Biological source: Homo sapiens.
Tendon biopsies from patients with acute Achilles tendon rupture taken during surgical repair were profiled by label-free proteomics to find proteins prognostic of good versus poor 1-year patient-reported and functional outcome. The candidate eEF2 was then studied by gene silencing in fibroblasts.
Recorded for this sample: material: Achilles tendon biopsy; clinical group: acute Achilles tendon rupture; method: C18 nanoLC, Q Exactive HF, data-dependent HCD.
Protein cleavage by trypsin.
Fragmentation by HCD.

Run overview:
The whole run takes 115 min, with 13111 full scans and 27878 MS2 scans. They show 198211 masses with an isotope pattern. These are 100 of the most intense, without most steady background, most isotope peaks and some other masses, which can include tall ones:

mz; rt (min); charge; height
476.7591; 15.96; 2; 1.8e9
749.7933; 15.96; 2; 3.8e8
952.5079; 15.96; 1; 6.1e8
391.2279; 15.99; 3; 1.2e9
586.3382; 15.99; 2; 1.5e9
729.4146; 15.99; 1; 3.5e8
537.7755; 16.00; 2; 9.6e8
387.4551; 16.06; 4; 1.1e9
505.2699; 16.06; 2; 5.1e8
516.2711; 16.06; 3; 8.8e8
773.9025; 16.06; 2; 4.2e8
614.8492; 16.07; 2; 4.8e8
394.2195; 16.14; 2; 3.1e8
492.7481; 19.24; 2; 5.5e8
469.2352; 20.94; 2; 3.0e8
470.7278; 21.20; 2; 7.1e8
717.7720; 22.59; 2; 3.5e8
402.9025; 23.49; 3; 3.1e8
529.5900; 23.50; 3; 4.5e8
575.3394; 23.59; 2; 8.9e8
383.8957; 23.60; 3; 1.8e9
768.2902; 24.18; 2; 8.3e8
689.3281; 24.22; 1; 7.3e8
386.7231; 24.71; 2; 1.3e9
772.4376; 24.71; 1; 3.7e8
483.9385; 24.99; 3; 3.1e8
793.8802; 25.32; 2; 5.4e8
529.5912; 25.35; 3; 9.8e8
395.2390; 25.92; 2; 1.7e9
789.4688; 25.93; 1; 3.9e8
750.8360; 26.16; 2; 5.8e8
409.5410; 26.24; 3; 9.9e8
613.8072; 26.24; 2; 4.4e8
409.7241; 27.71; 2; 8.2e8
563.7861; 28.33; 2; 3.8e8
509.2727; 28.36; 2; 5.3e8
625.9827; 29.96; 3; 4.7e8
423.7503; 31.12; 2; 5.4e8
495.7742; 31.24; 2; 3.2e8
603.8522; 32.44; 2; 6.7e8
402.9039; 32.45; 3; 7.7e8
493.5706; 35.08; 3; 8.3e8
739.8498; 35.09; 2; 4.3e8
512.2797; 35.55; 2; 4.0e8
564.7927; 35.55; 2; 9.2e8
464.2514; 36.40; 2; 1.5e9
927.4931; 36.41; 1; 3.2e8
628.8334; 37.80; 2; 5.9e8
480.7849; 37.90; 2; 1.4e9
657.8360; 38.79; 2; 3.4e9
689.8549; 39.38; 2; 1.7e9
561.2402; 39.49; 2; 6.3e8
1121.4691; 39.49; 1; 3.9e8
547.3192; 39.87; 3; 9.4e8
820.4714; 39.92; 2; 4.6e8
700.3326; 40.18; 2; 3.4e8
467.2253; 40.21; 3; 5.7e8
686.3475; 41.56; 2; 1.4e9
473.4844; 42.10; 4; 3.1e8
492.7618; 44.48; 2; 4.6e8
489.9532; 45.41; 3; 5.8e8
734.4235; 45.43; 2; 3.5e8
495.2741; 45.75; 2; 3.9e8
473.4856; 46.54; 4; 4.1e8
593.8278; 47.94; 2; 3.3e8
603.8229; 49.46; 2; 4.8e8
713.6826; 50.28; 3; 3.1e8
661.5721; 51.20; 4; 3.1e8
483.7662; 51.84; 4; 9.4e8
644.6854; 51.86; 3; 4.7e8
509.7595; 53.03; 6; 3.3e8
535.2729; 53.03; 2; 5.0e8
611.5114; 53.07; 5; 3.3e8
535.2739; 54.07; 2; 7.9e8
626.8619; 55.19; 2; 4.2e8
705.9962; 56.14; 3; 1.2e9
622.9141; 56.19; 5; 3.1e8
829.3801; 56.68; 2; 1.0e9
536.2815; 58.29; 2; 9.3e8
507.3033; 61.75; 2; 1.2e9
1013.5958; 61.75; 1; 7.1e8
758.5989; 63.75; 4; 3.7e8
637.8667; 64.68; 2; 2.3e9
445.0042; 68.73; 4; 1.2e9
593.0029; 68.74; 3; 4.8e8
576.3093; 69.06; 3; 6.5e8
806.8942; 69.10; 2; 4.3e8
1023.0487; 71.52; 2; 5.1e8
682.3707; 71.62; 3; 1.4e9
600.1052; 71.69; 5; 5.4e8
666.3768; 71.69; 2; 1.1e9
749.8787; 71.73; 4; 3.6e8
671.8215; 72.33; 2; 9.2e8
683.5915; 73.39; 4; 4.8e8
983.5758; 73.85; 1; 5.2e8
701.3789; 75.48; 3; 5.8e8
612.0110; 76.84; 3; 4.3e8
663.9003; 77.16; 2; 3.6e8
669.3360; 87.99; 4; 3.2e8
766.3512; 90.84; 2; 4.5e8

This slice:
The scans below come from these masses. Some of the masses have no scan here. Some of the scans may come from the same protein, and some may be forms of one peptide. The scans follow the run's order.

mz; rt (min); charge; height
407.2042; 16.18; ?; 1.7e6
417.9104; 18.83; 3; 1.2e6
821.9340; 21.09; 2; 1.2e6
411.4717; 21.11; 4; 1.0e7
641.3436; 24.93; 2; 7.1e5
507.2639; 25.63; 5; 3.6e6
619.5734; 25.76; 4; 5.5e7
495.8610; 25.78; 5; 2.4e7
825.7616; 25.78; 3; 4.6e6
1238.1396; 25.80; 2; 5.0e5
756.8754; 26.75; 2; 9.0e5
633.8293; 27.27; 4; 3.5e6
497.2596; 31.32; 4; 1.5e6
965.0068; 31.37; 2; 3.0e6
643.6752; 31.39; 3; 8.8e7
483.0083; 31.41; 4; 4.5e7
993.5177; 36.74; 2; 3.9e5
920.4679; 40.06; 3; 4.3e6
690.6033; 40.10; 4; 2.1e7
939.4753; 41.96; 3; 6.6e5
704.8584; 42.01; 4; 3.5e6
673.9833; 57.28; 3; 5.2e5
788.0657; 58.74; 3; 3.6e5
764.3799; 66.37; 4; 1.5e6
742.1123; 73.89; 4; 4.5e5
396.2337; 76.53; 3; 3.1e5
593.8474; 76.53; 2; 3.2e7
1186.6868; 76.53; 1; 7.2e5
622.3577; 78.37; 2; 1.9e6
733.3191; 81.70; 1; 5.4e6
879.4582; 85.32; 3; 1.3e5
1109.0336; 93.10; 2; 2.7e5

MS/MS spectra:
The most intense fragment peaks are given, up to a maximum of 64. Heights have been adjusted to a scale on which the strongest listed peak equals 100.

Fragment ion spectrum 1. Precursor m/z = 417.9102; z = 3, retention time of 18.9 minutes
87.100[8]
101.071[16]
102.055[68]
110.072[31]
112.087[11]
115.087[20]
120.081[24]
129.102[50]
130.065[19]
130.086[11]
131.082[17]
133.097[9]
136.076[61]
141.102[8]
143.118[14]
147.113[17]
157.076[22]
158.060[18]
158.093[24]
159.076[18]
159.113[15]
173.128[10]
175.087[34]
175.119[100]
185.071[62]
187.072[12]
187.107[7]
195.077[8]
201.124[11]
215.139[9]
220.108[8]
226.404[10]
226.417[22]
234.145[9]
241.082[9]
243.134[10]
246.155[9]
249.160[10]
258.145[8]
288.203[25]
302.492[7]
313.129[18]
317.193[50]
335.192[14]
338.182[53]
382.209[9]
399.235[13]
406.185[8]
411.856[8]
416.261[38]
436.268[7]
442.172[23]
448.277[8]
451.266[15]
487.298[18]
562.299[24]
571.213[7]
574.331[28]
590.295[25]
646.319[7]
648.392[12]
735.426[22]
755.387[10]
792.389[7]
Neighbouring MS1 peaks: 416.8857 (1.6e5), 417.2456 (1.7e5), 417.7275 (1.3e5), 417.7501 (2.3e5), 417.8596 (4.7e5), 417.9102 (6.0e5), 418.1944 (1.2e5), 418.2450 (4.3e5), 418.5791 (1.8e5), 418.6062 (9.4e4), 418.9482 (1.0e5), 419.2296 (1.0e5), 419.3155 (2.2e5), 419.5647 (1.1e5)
Leading candidate: KHGLLESAVAAR - 99%
Peak identities:
ion	m/z
y1	175.119
y2	246.155
y3	317.193
y4	416.261
y5	487.298
y6	574.331
b4	436.268
y1-NH3	158.093
y4-NH3	399.235
internal SAV	258.145
E immonium	102.055
H immonium	110.072
R-NH3 immonium	112.087

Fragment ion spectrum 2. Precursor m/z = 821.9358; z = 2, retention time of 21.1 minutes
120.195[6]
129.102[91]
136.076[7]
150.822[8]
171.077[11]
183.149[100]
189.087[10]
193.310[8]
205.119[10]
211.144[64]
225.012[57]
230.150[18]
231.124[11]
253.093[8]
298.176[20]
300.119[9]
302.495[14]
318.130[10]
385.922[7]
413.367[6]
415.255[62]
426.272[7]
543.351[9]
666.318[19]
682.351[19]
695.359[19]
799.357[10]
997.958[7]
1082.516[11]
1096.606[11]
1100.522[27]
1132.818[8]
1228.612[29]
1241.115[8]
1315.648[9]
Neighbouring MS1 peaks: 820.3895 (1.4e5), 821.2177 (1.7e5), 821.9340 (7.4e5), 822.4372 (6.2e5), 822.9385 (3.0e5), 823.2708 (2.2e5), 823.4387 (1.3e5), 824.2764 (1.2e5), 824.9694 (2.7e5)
Leading candidate: TSETKHDTSLKPISV - 99%
Peak identities:
ion	m/z
y2	205.119
y4	415.255
y5	543.351
y10	1096.606
b2	189.087
b3	318.130
b7	799.357
b10	1100.522
b11	1228.612
b2-H2O	171.077
b3-H2O	300.119
b6-H2O	666.318
b10-H2O	1082.516
internal PIS	298.176
internal SLKP	426.272

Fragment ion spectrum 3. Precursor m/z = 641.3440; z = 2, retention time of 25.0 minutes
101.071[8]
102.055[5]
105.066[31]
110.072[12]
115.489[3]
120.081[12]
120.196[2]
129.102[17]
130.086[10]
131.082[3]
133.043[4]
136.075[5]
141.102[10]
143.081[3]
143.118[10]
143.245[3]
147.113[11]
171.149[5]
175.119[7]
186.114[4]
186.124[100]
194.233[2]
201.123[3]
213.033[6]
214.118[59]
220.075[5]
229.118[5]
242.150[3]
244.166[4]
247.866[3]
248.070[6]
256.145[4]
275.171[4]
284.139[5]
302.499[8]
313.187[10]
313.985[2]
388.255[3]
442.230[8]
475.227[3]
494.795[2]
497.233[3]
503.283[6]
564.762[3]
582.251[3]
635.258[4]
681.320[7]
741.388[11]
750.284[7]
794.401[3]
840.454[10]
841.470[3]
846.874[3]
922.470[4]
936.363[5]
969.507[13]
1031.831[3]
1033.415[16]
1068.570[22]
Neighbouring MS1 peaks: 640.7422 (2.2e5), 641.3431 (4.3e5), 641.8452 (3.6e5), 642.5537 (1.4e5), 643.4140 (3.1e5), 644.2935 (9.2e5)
Leading candidate: (+57.02)-GVVEVTHDLQK - 70%
Peak identities:
ion	m/z
y1	147.113
y2	275.171
y3	388.255
y4	503.283
y6	741.388
y7	840.454
y8	969.507
y9	1068.570
b2	214.118
b3	313.187
b4	442.230
y1-H2O	129.102
y1-NH3	130.086
a2	186.124
internal VT	201.123
internal VE	229.118
internal LQ	242.150
Q immonium	101.071
E immonium	102.055
H immonium	110.072

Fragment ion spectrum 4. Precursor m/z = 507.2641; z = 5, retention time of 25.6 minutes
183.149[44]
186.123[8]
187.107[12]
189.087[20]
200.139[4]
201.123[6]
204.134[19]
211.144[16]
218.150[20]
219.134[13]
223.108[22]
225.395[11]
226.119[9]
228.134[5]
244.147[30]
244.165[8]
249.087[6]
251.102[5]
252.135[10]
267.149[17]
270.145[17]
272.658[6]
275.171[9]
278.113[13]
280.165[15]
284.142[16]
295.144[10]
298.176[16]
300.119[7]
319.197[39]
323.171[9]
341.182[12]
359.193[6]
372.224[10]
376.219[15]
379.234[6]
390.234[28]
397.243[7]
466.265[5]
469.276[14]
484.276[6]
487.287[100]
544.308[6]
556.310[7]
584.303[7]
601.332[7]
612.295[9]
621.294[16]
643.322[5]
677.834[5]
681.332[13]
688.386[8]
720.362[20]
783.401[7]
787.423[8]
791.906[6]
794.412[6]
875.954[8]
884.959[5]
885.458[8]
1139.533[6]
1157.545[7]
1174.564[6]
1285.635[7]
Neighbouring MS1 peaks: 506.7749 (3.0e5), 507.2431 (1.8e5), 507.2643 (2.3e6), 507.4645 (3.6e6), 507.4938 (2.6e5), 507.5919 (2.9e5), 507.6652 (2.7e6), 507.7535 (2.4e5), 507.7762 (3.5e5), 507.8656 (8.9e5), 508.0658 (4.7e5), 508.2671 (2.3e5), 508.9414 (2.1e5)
Leading candidate: TSETKH(+57.02)DTSLKPISVSYNPATAK - 20% or TSETK(+57.02)HDTSLKPISVSYNPATAK - 10%
Peak identities (best match):
ion	m/z
y2	218.150
y3	319.197
y4	390.234
y5	487.287
y5²⁺	244.147
y6	601.332
y13²⁺	688.386
b2	189.087
b10	1157.545
b11	1285.635
b11²⁺	643.322
b14²⁺	791.906
b16²⁺	884.959
y2-H2O	200.139
y2-NH3	201.123
y4-H2O	372.224
y4-NH3²⁺	187.107
y5-H2O	469.276
y6-NH3	584.303
b3-H2O	300.119
b10-H2O	1139.533
b14-NH3²⁺	783.401
b16-H2O²⁺	875.954
internal PI-CO	183.149
internal PI	211.144
internal SY-CO	223.108
internal SY	251.102
internal PAT-H2O	252.135
internal PAT	270.145
internal YN	278.113
internal PIS-H2O	280.165
internal PIS	298.176
internal PATA	341.182
internal ETK	359.193
internal PISV	397.243
internal PISVS	484.276
b16²⁺ M+1	885.458

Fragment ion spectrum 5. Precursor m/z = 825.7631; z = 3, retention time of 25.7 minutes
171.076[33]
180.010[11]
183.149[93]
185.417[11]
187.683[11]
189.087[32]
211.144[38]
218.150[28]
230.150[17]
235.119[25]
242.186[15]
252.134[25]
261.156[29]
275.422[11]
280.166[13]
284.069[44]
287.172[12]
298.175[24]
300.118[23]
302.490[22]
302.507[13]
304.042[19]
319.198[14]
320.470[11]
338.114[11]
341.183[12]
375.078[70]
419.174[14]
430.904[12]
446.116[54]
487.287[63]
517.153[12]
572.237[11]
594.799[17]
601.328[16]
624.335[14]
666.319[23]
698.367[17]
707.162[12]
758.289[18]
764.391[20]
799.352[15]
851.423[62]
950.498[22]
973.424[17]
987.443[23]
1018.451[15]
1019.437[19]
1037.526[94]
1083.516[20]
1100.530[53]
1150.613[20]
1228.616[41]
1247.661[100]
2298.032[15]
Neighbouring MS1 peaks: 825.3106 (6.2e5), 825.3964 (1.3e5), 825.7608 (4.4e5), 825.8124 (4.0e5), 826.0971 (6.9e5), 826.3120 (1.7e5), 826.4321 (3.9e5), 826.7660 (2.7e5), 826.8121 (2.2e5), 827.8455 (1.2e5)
Compared with scan 2, the neutral mass is about 832.41 Da heavier. Shared peaks include that scan's b2, b7, b10 and b11. Moved by the same mass: scan 2's y2 to 1037.526 (y10 here), y4 to 1247.661 (y12 here).
Leading candidate: TSETKHDTSLKPISVSYNPATAK - 99%
Peak identities:
ion	m/z
y2	218.150
y3	319.198
y5	487.287
y6	601.328
y7	764.391
y8	851.423
y9	950.498
y10	1037.526
y11	1150.613
y12	1247.661
y12²⁺	624.335
b2	189.087
b4	419.174
b7	799.352
b9	987.443
b10	1100.530
b11	1228.616
b2-H2O	171.076
b3-H2O	300.118
b6-H2O	666.319
internal PI-CO	183.149
internal PI	211.144
internal TK	230.150
internal LK	242.186
internal PIS-H2O	280.166
internal PIS	298.175
internal PATA	341.183

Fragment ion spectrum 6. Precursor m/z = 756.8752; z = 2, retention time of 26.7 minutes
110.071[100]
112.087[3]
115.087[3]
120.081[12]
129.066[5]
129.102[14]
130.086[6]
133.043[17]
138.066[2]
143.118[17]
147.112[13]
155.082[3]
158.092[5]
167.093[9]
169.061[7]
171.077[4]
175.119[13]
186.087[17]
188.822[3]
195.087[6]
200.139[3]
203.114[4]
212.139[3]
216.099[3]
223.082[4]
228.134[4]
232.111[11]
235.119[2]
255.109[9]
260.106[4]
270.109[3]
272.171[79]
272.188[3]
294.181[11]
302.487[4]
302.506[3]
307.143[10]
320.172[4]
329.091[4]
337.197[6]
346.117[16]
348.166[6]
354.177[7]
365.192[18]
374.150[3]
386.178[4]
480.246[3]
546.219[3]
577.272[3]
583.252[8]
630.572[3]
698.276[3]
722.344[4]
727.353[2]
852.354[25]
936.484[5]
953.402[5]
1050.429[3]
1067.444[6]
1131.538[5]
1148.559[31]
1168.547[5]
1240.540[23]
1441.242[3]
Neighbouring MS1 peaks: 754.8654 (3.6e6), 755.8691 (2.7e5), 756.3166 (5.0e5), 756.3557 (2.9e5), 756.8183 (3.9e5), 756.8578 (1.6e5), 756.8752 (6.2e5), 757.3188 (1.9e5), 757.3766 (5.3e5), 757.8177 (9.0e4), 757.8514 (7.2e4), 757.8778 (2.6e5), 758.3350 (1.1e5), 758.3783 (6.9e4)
Leading candidate: (+57.02)-LGHPDTLNQGEFK - 70%
Peak identities:
ion	m/z
y1	147.112
y2	294.181
y4	480.246
y6	722.344
y8	936.484
y10	1148.559
b2	228.134
b3	365.192
b5	577.272
y1-H2O	129.102
y1-NH3	130.086
y10-NH3	1131.538
a1	143.118
a2	200.139
a3	337.197
H immonium	110.071
F immonium	120.081

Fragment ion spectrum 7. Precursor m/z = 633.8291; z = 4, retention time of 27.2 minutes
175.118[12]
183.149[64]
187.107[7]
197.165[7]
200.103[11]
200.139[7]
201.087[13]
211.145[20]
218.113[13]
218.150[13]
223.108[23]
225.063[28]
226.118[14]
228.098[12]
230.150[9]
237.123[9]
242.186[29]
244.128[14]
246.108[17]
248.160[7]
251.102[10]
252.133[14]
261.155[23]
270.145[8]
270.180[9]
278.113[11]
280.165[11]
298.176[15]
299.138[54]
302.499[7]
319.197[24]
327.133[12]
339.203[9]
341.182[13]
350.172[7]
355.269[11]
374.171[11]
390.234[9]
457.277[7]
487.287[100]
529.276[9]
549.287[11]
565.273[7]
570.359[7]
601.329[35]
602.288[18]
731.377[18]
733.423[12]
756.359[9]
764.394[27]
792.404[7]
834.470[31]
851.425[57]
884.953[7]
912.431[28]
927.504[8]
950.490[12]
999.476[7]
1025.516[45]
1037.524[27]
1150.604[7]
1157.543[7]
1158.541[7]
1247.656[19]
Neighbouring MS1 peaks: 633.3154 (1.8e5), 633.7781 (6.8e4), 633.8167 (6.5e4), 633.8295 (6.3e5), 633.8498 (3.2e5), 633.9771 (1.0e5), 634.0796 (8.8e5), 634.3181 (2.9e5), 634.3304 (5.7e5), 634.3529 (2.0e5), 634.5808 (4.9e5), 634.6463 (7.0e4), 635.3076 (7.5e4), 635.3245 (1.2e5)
Against scan 5, this peptide measures about 57.02 Da heavier. Recurring here: scan 5's y5, y6, y7, y8, y9, y10, y11 and y12. Moved by the same mass: that scan's b2 to 246.108, b10 to 1157.543.
Leading candidate: (+57.02)-TSETKHDTSLKPISVSYNPATAK - 70%
Peak identities:
ion	m/z
y2	218.150
y3	319.197
y4	390.234
y5	487.287
y6	601.329
y7	764.394
y8	851.425
y9	950.490
y10	1037.524
y11	1150.604
y12	1247.656
b2	246.108
b10	1157.543
b16²⁺	884.953
y2-H2O	200.139
y4-NH3²⁺	187.107
b2-H2O	228.098
a2	218.113
internal ATA-H2O	226.118
internal ATA	244.128
internal PAT-H2O	252.133
internal PAT	270.145
internal PIS-H2O	280.165
internal PIS	298.176
internal PATA	341.182
internal VSY	350.172
b10 M+1	1158.541

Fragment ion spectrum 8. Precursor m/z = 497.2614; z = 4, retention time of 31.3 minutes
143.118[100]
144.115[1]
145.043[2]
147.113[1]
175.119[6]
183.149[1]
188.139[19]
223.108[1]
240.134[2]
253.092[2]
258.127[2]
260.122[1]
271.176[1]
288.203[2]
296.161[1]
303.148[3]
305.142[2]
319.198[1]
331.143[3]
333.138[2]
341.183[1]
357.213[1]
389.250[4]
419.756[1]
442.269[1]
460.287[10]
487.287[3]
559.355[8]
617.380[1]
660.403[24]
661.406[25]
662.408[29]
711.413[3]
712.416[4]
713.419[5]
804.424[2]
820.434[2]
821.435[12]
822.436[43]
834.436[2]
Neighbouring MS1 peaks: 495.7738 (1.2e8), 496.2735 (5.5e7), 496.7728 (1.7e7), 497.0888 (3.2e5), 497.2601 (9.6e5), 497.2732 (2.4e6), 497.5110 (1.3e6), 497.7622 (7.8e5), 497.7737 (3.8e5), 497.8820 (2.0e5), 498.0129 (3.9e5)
Leading candidate: none found

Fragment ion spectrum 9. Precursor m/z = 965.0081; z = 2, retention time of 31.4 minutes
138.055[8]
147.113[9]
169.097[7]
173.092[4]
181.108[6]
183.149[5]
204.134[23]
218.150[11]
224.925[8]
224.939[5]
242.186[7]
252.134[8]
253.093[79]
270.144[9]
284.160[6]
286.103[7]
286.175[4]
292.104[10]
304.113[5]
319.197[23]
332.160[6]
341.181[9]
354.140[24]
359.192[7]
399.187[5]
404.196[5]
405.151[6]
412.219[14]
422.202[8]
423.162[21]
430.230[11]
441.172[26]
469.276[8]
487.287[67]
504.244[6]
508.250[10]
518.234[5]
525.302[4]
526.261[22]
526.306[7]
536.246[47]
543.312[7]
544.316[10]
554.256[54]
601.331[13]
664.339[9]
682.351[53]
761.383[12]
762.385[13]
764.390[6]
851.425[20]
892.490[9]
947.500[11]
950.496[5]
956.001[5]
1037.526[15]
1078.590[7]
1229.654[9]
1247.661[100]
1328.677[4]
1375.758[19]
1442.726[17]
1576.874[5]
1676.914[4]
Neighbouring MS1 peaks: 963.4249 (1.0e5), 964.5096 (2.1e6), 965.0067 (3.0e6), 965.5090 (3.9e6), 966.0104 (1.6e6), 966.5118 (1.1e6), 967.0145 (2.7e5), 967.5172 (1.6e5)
Relative to scan 5, this peptide measures about 546.27 Da lighter. The peaks in common include scan 5's y3, y5, y6, y7, y8, y9, y10 and y12. Shifted by that mass: that scan's b7 to 253.093 (b2 here), b9 to 441.172 (b4 here), b10 to 554.256 (b5 here), b11 to 682.351 (b6 here).
Leading candidate: HDTSLKPISVSYNPATAK - 99%
Peak identities:
ion	m/z
y1	147.113
y2	218.150
y3	319.197
y5	487.287
y6	601.331
y7	764.390
y8	851.425
y9	950.496
y10	1037.526
y12	1247.661
y13	1375.758
y16	1676.914
b2	253.093
b3	354.140
b4	441.172
b5	554.256
b6	682.351
b8	892.490
b10	1078.590
b12	1328.677
b13	1442.726
y5-H2O	469.276
y12-H2O	1229.654
b4-H2O	423.162
b5-H2O	536.246
b6-H2O	664.339
a5	526.261
p-H2O²⁺	956.001
internal PA	169.097
internal AT	173.092
internal LK	242.186
internal PAT-H2O	252.134
internal PAT	270.144
internal DTS-H2O	286.103
internal DTS	304.113
internal PATA	341.181

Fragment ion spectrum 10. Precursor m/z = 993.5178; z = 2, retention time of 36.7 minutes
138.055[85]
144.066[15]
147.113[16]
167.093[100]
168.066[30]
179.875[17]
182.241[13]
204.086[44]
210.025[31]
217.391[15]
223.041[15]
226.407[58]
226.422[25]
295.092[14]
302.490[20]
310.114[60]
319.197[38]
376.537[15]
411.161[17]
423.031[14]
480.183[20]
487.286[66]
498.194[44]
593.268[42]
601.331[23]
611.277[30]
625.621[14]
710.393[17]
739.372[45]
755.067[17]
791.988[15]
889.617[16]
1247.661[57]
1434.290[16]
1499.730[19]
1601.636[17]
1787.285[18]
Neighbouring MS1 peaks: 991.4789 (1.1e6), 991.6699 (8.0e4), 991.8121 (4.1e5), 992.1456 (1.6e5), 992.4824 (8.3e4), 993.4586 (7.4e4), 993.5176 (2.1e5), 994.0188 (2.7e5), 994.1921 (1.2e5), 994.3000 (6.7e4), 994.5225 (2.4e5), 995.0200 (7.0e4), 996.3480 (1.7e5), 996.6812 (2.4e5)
Compared with scan 9, this peptide measures about 57.02 Da heavier. The peaks in common include that scan's y1, y3, y5, y6 and y12. Moved by the same mass: scan 9's b2 to 310.114, b3 to 411.161, b4 to 498.194, b5 to 611.277, b6 to 739.372.
Leading candidate: (+57.02)-HDTSLKPISVSYNPATAK - 70%
Peak identities:
ion	m/z
y1	147.113
y3	319.197
y5	487.286
y6	601.331
y12	1247.661
b2	310.114
b3	411.161
b4	498.194
b5	611.277
b6	739.372
b4-H2O	480.183
b5-H2O	593.268
a1	167.093

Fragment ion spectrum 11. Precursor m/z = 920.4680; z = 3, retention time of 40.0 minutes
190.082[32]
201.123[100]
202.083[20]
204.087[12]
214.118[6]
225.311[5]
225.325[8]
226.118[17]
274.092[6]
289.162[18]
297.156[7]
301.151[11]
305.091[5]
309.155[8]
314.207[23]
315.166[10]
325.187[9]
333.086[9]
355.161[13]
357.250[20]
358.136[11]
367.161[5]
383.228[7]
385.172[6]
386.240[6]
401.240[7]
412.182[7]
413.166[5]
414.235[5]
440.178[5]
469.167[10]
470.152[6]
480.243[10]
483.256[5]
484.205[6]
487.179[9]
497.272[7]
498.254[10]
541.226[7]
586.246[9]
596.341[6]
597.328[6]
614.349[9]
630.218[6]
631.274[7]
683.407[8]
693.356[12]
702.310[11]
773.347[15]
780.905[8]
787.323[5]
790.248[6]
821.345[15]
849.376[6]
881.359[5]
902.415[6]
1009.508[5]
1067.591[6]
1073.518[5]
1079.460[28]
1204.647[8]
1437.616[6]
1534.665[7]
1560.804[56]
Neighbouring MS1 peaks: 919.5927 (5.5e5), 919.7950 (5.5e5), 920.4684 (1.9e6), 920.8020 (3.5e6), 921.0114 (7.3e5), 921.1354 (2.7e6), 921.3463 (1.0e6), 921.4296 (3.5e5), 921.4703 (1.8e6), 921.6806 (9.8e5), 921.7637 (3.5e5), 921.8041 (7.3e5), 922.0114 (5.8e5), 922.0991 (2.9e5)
Leading candidate: SLLSNVEGDNAVPMQHNNRPTQPLK - 90%
Peak identities:
ion	m/z
y3	357.250
y6	683.407
y9	1067.591
y10	1204.647
y13	1560.804
y13²⁺	780.905
y19²⁺	1073.518
b2	201.123
b3	314.207
b4	401.240
b6	614.349
b4-H2O	383.228
b5-H2O	497.272
b5-NH3	498.254
b6-H2O	596.341
b6-NH3	597.328
internal LSN-H2O	297.156
internal SNV	301.151
internal LSN	315.166
internal GDNA	358.136
internal LSNV	414.235

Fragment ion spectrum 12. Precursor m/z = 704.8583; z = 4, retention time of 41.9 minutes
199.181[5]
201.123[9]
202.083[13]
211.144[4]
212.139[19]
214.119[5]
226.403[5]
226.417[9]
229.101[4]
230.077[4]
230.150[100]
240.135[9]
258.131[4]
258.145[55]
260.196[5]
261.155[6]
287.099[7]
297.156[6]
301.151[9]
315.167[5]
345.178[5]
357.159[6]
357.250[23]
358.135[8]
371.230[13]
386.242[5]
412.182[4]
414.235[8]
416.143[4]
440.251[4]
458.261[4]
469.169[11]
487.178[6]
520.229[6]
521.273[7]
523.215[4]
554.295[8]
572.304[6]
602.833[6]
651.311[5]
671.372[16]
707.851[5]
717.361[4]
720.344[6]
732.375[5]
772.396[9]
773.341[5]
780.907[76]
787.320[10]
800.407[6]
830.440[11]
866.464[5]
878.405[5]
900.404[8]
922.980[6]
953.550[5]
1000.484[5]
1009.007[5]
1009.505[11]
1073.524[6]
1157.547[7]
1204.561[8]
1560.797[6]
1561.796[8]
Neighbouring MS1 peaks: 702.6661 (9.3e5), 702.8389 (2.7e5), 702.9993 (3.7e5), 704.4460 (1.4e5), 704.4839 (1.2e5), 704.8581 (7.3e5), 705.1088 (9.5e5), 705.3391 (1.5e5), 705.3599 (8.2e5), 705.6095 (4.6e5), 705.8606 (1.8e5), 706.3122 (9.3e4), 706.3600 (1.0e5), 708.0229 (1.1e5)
Relative to scan 11, the neutral mass is about 57.02 Da heavier. Shared peaks include scan 11's y3, y13, y13²⁺ and y19²⁺. Moved by the same mass: that scan's b2 to 258.145, b3 to 371.230, b4 to 458.261, b6 to 671.372.
Leading candidate: (+57.02)-SLLSNVEGDNAVPMQHNNRPTQPLK - 70%
Peak identities:
ion	m/z
y2	260.196
y3	357.250
y8	953.550
y10²⁺	602.833
y12²⁺	732.375
y13	1560.797
y13²⁺	780.907
y14²⁺	830.440
y16²⁺	922.980
y18²⁺	1009.007
y19²⁺	1073.524
b2	258.145
b3	371.230
b4	458.261
b5	572.304
b6	671.372
b7	800.407
b11	1157.547
y13-NH3²⁺	772.396
y18-NH3²⁺	1000.484
b2-H2O	240.135
b4-H2O	440.251
b5-H2O	554.295
a2	230.150
internal LS	201.123
internal SN	202.083
internal PL	211.144
internal NV	214.119
internal PM	229.101
internal DN	230.077
internal GDN	287.099
internal LSN-H2O	297.156
internal SNV	301.151
internal LSN	315.167
internal PMQ	357.159
internal GDNA	358.135
internal LSNV	414.235
internal EGDN	416.143
y18²⁺ M+1	1009.505
y13 M+1	1561.796

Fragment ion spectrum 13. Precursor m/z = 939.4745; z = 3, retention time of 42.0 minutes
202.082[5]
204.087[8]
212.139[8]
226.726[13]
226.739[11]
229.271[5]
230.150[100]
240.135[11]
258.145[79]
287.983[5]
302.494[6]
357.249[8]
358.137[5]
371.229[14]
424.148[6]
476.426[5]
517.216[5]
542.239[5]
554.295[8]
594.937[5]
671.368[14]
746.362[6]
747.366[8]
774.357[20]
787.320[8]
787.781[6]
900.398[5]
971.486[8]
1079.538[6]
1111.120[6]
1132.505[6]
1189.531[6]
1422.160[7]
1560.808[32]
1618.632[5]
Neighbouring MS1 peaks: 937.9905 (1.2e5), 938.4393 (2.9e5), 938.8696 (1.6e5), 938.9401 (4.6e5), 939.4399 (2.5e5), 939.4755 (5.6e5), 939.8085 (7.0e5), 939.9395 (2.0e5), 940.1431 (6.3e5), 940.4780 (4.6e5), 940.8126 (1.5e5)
Leading candidate: (+57.02)-SLLSNVEGDNAVPMQHNNRPTQPLK - 40%
Peak identities:
ion	m/z
y3	357.249
y13	1560.808
b2	258.145
b3	371.229
b6	671.368
y17-H2O²⁺	971.486
b2-H2O	240.135
b5-H2O	554.295
a2	230.150
internal SN	202.082
internal GDNA	358.137

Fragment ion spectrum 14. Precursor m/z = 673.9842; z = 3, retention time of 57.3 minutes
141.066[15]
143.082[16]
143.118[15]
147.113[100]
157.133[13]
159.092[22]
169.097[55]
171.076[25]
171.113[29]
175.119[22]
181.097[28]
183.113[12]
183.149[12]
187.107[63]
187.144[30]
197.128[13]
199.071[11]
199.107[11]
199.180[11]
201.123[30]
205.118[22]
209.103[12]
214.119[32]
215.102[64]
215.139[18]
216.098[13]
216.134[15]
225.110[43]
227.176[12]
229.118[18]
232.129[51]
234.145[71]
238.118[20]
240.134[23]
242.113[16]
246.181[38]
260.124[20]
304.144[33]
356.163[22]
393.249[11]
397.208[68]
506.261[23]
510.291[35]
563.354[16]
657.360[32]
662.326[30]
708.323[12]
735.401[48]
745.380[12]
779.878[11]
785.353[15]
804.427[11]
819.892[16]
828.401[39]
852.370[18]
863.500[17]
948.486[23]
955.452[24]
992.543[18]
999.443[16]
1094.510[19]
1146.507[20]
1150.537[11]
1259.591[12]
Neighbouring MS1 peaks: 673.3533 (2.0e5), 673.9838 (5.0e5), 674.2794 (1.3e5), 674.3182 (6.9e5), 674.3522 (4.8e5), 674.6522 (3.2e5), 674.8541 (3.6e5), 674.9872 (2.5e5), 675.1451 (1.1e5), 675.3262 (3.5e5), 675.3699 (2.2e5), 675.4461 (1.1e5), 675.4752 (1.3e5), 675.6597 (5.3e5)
Leading candidate: NTTPPMLDSDGSFFLYSK - 99%
Peak identities:
ion	m/z
y1	147.113
y2	234.145
y3	397.208
y3²⁺	199.107
y4	510.291
y5	657.360
y6	804.427
y8	948.486
y10	1150.537
b2	216.098
y2-H2O	216.134
b2-NH3	199.071

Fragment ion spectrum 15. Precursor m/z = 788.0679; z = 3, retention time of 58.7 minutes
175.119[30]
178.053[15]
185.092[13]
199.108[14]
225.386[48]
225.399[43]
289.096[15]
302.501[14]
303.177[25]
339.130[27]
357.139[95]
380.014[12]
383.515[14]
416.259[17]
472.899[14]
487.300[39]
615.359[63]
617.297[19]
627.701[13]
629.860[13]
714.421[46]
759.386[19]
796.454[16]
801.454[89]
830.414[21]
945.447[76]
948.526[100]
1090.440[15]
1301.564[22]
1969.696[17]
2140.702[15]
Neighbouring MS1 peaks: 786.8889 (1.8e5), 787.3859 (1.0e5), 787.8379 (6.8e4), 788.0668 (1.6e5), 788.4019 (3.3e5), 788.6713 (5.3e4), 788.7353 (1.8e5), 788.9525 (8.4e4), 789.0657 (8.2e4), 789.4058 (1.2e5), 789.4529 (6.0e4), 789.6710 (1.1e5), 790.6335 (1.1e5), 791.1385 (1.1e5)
Leading candidate: KC(+57.02)QALSAADPGSDLFSVQALQR - 99%
Peak identities:
ion	m/z
y1	175.119
y2	303.177
y3	416.259
y4	487.300
y5	615.359
y6	714.421
y7	801.454
y8	948.526
b7	759.386
b8	830.414
b9	945.447
b13	1301.564
internal C(+57.02)Q	289.096
internal DPGS	357.139

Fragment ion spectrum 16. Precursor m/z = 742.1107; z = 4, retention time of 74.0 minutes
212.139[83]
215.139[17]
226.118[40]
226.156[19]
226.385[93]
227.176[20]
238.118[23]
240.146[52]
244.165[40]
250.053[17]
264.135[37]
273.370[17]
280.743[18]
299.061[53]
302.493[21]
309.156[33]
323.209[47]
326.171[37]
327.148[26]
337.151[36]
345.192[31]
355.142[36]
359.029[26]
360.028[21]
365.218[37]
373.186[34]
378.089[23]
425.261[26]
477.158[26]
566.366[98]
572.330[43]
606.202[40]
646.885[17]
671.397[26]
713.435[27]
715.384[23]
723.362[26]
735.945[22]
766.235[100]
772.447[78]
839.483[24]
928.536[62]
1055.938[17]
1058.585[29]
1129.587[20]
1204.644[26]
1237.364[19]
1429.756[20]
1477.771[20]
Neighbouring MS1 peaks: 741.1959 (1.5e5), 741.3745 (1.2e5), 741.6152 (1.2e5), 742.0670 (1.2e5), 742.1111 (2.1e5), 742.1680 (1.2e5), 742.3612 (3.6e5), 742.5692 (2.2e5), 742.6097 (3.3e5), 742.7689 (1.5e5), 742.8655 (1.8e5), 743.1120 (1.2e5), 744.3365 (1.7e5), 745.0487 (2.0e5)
Leading candidate: (+57.02)-C(+57.02)C(+57.02)VEC(+57.02)PPC(+57.02)PAPPVAGPSVFLFPPKPK - 40%
Peak identities:
ion	m/z
y2	244.165
y5	566.366
y6	713.435
y16²⁺	839.483
b2	378.089
b3	477.158
b4	606.202
b5	766.235
y2-H2O	226.156
internal AGP	226.118
internal PPK	323.209
internal C(+57.02)PP	355.142
internal APPV	365.218

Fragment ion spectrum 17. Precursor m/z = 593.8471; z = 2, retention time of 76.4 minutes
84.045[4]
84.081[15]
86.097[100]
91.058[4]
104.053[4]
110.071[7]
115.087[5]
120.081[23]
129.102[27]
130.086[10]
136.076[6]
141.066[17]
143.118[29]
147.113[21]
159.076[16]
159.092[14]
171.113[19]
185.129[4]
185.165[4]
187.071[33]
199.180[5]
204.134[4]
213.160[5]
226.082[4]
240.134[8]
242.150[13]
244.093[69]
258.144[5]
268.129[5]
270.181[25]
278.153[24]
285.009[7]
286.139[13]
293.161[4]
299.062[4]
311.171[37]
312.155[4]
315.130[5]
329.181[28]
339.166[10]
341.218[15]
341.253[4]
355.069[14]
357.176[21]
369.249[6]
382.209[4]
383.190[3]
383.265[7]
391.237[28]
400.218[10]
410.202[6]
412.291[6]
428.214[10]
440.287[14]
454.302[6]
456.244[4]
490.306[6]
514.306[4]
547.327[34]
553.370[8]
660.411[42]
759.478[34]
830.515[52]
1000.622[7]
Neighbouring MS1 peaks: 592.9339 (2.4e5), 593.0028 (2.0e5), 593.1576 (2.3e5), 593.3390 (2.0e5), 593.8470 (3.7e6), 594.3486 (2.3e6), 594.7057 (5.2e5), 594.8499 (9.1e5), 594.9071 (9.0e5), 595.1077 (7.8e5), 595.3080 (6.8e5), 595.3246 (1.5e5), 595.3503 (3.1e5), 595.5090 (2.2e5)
Leading candidate: ADGLAVIGVLMK - 99%
Peak identities:
ion	m/z
y1	147.113
y2	278.153
y3	391.237
y4	490.306
y5	547.327
y6	660.411
y7	759.478
y8	830.515
y10	1000.622
b2	187.071
b3	244.093
b4	357.176
b5	428.214
y1-H2O	129.102
y1-NH3	130.086
b3-H2O	226.082
b4-H2O	339.166
b5-H2O	410.202
a2	159.076
a4	329.181
a5	400.218
internal GL-CO	143.118
internal GL	171.113
internal LA	185.129
internal VI-CO	185.165
internal VI	213.160
internal GLA	242.150
internal VIG	270.181
internal DGL	286.139
internal GLAV	341.218
internal VIGV	369.249
internal IGVL	383.265
K-NH3 immonium	84.081
L/I immonium	86.097
M immonium	104.053

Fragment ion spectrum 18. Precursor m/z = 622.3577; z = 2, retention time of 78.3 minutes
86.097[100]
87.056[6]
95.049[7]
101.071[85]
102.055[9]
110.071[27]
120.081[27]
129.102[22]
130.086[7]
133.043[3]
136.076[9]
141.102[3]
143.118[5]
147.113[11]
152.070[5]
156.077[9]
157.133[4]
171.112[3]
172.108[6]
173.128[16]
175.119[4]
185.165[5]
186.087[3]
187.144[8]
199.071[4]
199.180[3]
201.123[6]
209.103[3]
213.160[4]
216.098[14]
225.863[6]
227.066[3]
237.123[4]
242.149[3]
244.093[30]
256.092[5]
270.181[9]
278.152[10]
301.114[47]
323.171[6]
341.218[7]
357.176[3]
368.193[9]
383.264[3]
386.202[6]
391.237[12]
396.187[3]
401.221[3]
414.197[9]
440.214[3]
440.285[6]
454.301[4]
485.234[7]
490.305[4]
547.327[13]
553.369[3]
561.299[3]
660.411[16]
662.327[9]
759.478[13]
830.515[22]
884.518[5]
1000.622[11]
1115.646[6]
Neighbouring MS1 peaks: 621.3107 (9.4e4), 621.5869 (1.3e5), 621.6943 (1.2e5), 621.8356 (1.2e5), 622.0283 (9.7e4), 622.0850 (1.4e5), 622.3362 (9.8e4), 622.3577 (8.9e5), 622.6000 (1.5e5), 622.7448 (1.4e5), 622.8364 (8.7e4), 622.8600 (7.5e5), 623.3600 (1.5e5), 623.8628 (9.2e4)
Compared with scan 17, the neutral mass is about 57.02 Da heavier. Shared peaks include that scan's y2, y3, y4, y5, y6, y7, y8 and y10. Shifted by that mass: that scan's b2 to 244.093, b3 to 301.114, b4 to 414.197, b5 to 485.234.
Leading candidate: (+57.02)-ADGLAVIGVLMK - 85%
Peak identities:
ion	m/z
y1	147.113
y2	278.152
y3	391.237
y4	490.305
y5	547.327
y6	660.411
y7	759.478
y8	830.515
y10	1000.622
y11	1115.646
b2	244.093
b3	301.114
b4	414.197
b5	485.234
y1-H2O	129.102
y1-NH3	130.086
b4-H2O	396.187
a1	101.071
a2	216.098
a4	386.202
internal GL-CO	143.118
internal GL	171.112
internal VI-CO	185.165
internal VI	213.160
internal GLA	242.149
internal VIG	270.181
internal GLAV	341.218
internal DGLA	357.176
internal IGVL	383.264
internal GVLM	401.221
L/I immonium	86.097

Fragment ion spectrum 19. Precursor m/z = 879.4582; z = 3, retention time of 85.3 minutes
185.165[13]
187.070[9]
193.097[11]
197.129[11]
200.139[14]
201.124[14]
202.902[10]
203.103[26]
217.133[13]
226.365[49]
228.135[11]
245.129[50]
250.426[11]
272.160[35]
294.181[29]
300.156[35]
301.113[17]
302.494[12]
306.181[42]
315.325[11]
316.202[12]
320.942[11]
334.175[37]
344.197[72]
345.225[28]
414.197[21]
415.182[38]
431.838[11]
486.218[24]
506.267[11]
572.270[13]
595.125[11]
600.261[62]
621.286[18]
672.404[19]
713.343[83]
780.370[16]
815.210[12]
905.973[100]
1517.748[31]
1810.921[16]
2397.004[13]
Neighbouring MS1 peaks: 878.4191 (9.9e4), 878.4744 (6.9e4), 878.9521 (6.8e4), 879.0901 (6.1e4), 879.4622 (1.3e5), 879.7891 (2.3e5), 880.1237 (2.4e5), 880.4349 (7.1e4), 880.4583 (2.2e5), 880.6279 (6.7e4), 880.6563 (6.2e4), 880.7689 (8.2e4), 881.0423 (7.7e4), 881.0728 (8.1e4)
Leading candidate: (+57.02)-IEDANLIPPVPDDKFQDLVDAVR - 40%
Peak identities:
ion	m/z
y3	345.225
y6	672.404
y13	1517.748
y16	1810.921
y16²⁺	905.973
b2	300.156
b3	415.182
b4	486.218
b5	600.261
b6	713.343
a2	272.160
a5	572.270
internal DA	187.070
internal PV	197.129
internal NL-CO	200.139
internal NL	228.135
internal PPV	294.181
internal DAN	301.113
internal DANL	414.197
internal PPVPDD	621.286

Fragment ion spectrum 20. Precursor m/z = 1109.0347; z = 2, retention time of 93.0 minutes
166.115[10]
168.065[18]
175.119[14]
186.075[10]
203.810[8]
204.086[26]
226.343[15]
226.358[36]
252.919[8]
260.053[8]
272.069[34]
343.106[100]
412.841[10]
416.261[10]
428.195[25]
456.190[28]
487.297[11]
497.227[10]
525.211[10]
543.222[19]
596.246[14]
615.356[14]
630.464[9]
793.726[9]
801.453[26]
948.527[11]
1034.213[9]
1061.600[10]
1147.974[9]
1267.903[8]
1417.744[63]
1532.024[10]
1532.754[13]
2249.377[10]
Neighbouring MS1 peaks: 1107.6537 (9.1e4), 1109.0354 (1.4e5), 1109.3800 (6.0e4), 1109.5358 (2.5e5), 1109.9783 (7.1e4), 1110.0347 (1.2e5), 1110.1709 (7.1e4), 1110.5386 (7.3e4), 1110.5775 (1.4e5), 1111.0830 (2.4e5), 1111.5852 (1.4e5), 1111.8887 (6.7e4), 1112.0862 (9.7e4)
Relative to scan 15, this peptide measures about 145.13 Da lighter. Recurring here: that scan's y1, y3, y4, y5, y7 and y8.
Leading candidate: C(+57.02)Q(-17.03)ALSAADPGSDLFSVQALQR - 75%
Peak identities:
ion	m/z
y1	175.119
y3	416.261
y4	487.297
y5	615.356
y7	801.453
y8	948.527
y9	1061.600
y13	1417.744
y14	1532.754
b2	272.069
b3	343.106
b4	456.190
b5	543.222
b5-H2O	525.211
b6-H2O	596.246
a4	428.195

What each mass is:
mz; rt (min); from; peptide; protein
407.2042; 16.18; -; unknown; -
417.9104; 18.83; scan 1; KHGLLESAVAAR; SPTA1
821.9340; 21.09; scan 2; TSETKHDTSLKPISV; CA1
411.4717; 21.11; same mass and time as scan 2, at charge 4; TSETKHDTSLKPISV; CA1
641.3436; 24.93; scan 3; (+57.02)-GVVEVTHDLQK (uncertain); SERPINH1, if the peptide is right
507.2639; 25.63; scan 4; TSETKH(+57.02)DTSLKPISVSYNPATAK (only a guess); CA1, if the peptide is right
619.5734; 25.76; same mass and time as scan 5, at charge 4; TSETKHDTSLKPISVSYNPATAK; CA1
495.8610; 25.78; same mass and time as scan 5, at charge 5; TSETKHDTSLKPISVSYNPATAK; CA1
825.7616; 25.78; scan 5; TSETKHDTSLKPISVSYNPATAK; CA1
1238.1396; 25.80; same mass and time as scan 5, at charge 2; TSETKHDTSLKPISVSYNPATAK; CA1
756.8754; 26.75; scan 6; (+57.02)-LGHPDTLNQGEFK (uncertain); S100A9, if the peptide is right
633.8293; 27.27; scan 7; (+57.02)-TSETKHDTSLKPISVSYNPATAK (uncertain); CA1, if the peptide is right
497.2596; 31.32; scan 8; unknown; -
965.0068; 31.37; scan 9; HDTSLKPISVSYNPATAK; CA1
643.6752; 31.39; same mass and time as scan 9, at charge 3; HDTSLKPISVSYNPATAK; CA1
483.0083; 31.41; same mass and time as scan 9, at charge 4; HDTSLKPISVSYNPATAK; CA1
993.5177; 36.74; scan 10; (+57.02)-HDTSLKPISVSYNPATAK (uncertain); CA1, if the peptide is right
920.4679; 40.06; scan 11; SLLSNVEGDNAVPMQHNNRPTQPLK; CA1
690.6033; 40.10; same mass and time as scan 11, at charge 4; SLLSNVEGDNAVPMQHNNRPTQPLK; CA1
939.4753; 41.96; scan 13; (+57.02)-SLLSNVEGDNAVPMQHNNRPTQPLK (only a guess); CA1, if the peptide is right
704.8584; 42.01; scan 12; (+57.02)-SLLSNVEGDNAVPMQHNNRPTQPLK (uncertain); CA1, if the peptide is right
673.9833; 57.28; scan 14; NTTPPMLDSDGSFFLYSK; IGHG3
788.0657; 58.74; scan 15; KC(+57.02)QALSAADPGSDLFSVQALQR; SPTA1
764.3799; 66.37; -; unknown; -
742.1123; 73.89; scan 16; (+57.02)-C(+57.02)C(+57.02)VEC(+57.02)PPC(+57.02)PAPPVAGPSVFLFPPKPK (only a guess); IGHG2, if the peptide is right
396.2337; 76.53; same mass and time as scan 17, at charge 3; ADGLAVIGVLMK; CA1
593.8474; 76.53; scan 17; ADGLAVIGVLMK; CA1
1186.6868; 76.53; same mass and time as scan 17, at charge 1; ADGLAVIGVLMK; CA1
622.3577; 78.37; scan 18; (+57.02)-ADGLAVIGVLMK; CA1
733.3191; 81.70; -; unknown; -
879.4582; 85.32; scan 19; (+57.02)-IEDANLIPPVPDDKFQDLVDAVR (only a guess); THBS1, if the peptide is right
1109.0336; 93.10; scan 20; C(+57.02)Q(-17.03)ALSAADPGSDLFSVQALQR (uncertain); SPTA1, if the peptide is right

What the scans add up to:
- Scans 1 and 15: 2 peptides of Spectrin alpha chain, erythrocytic 1 (SPTA1, P02549). These scans cover residues 728-739 and 1202-1223 of its 2419 residues. Scan 20 may belong here too.
- Scans 2, 5, 9, 11, 17 and 18: 5 peptides of Carbonic anhydrase 1 (CA1, P00915). These scans cover residues 36-58, 139-150 and 229-253 of its 261 residues. Scans 4, 7, 10, 12 and 13 may belong here too.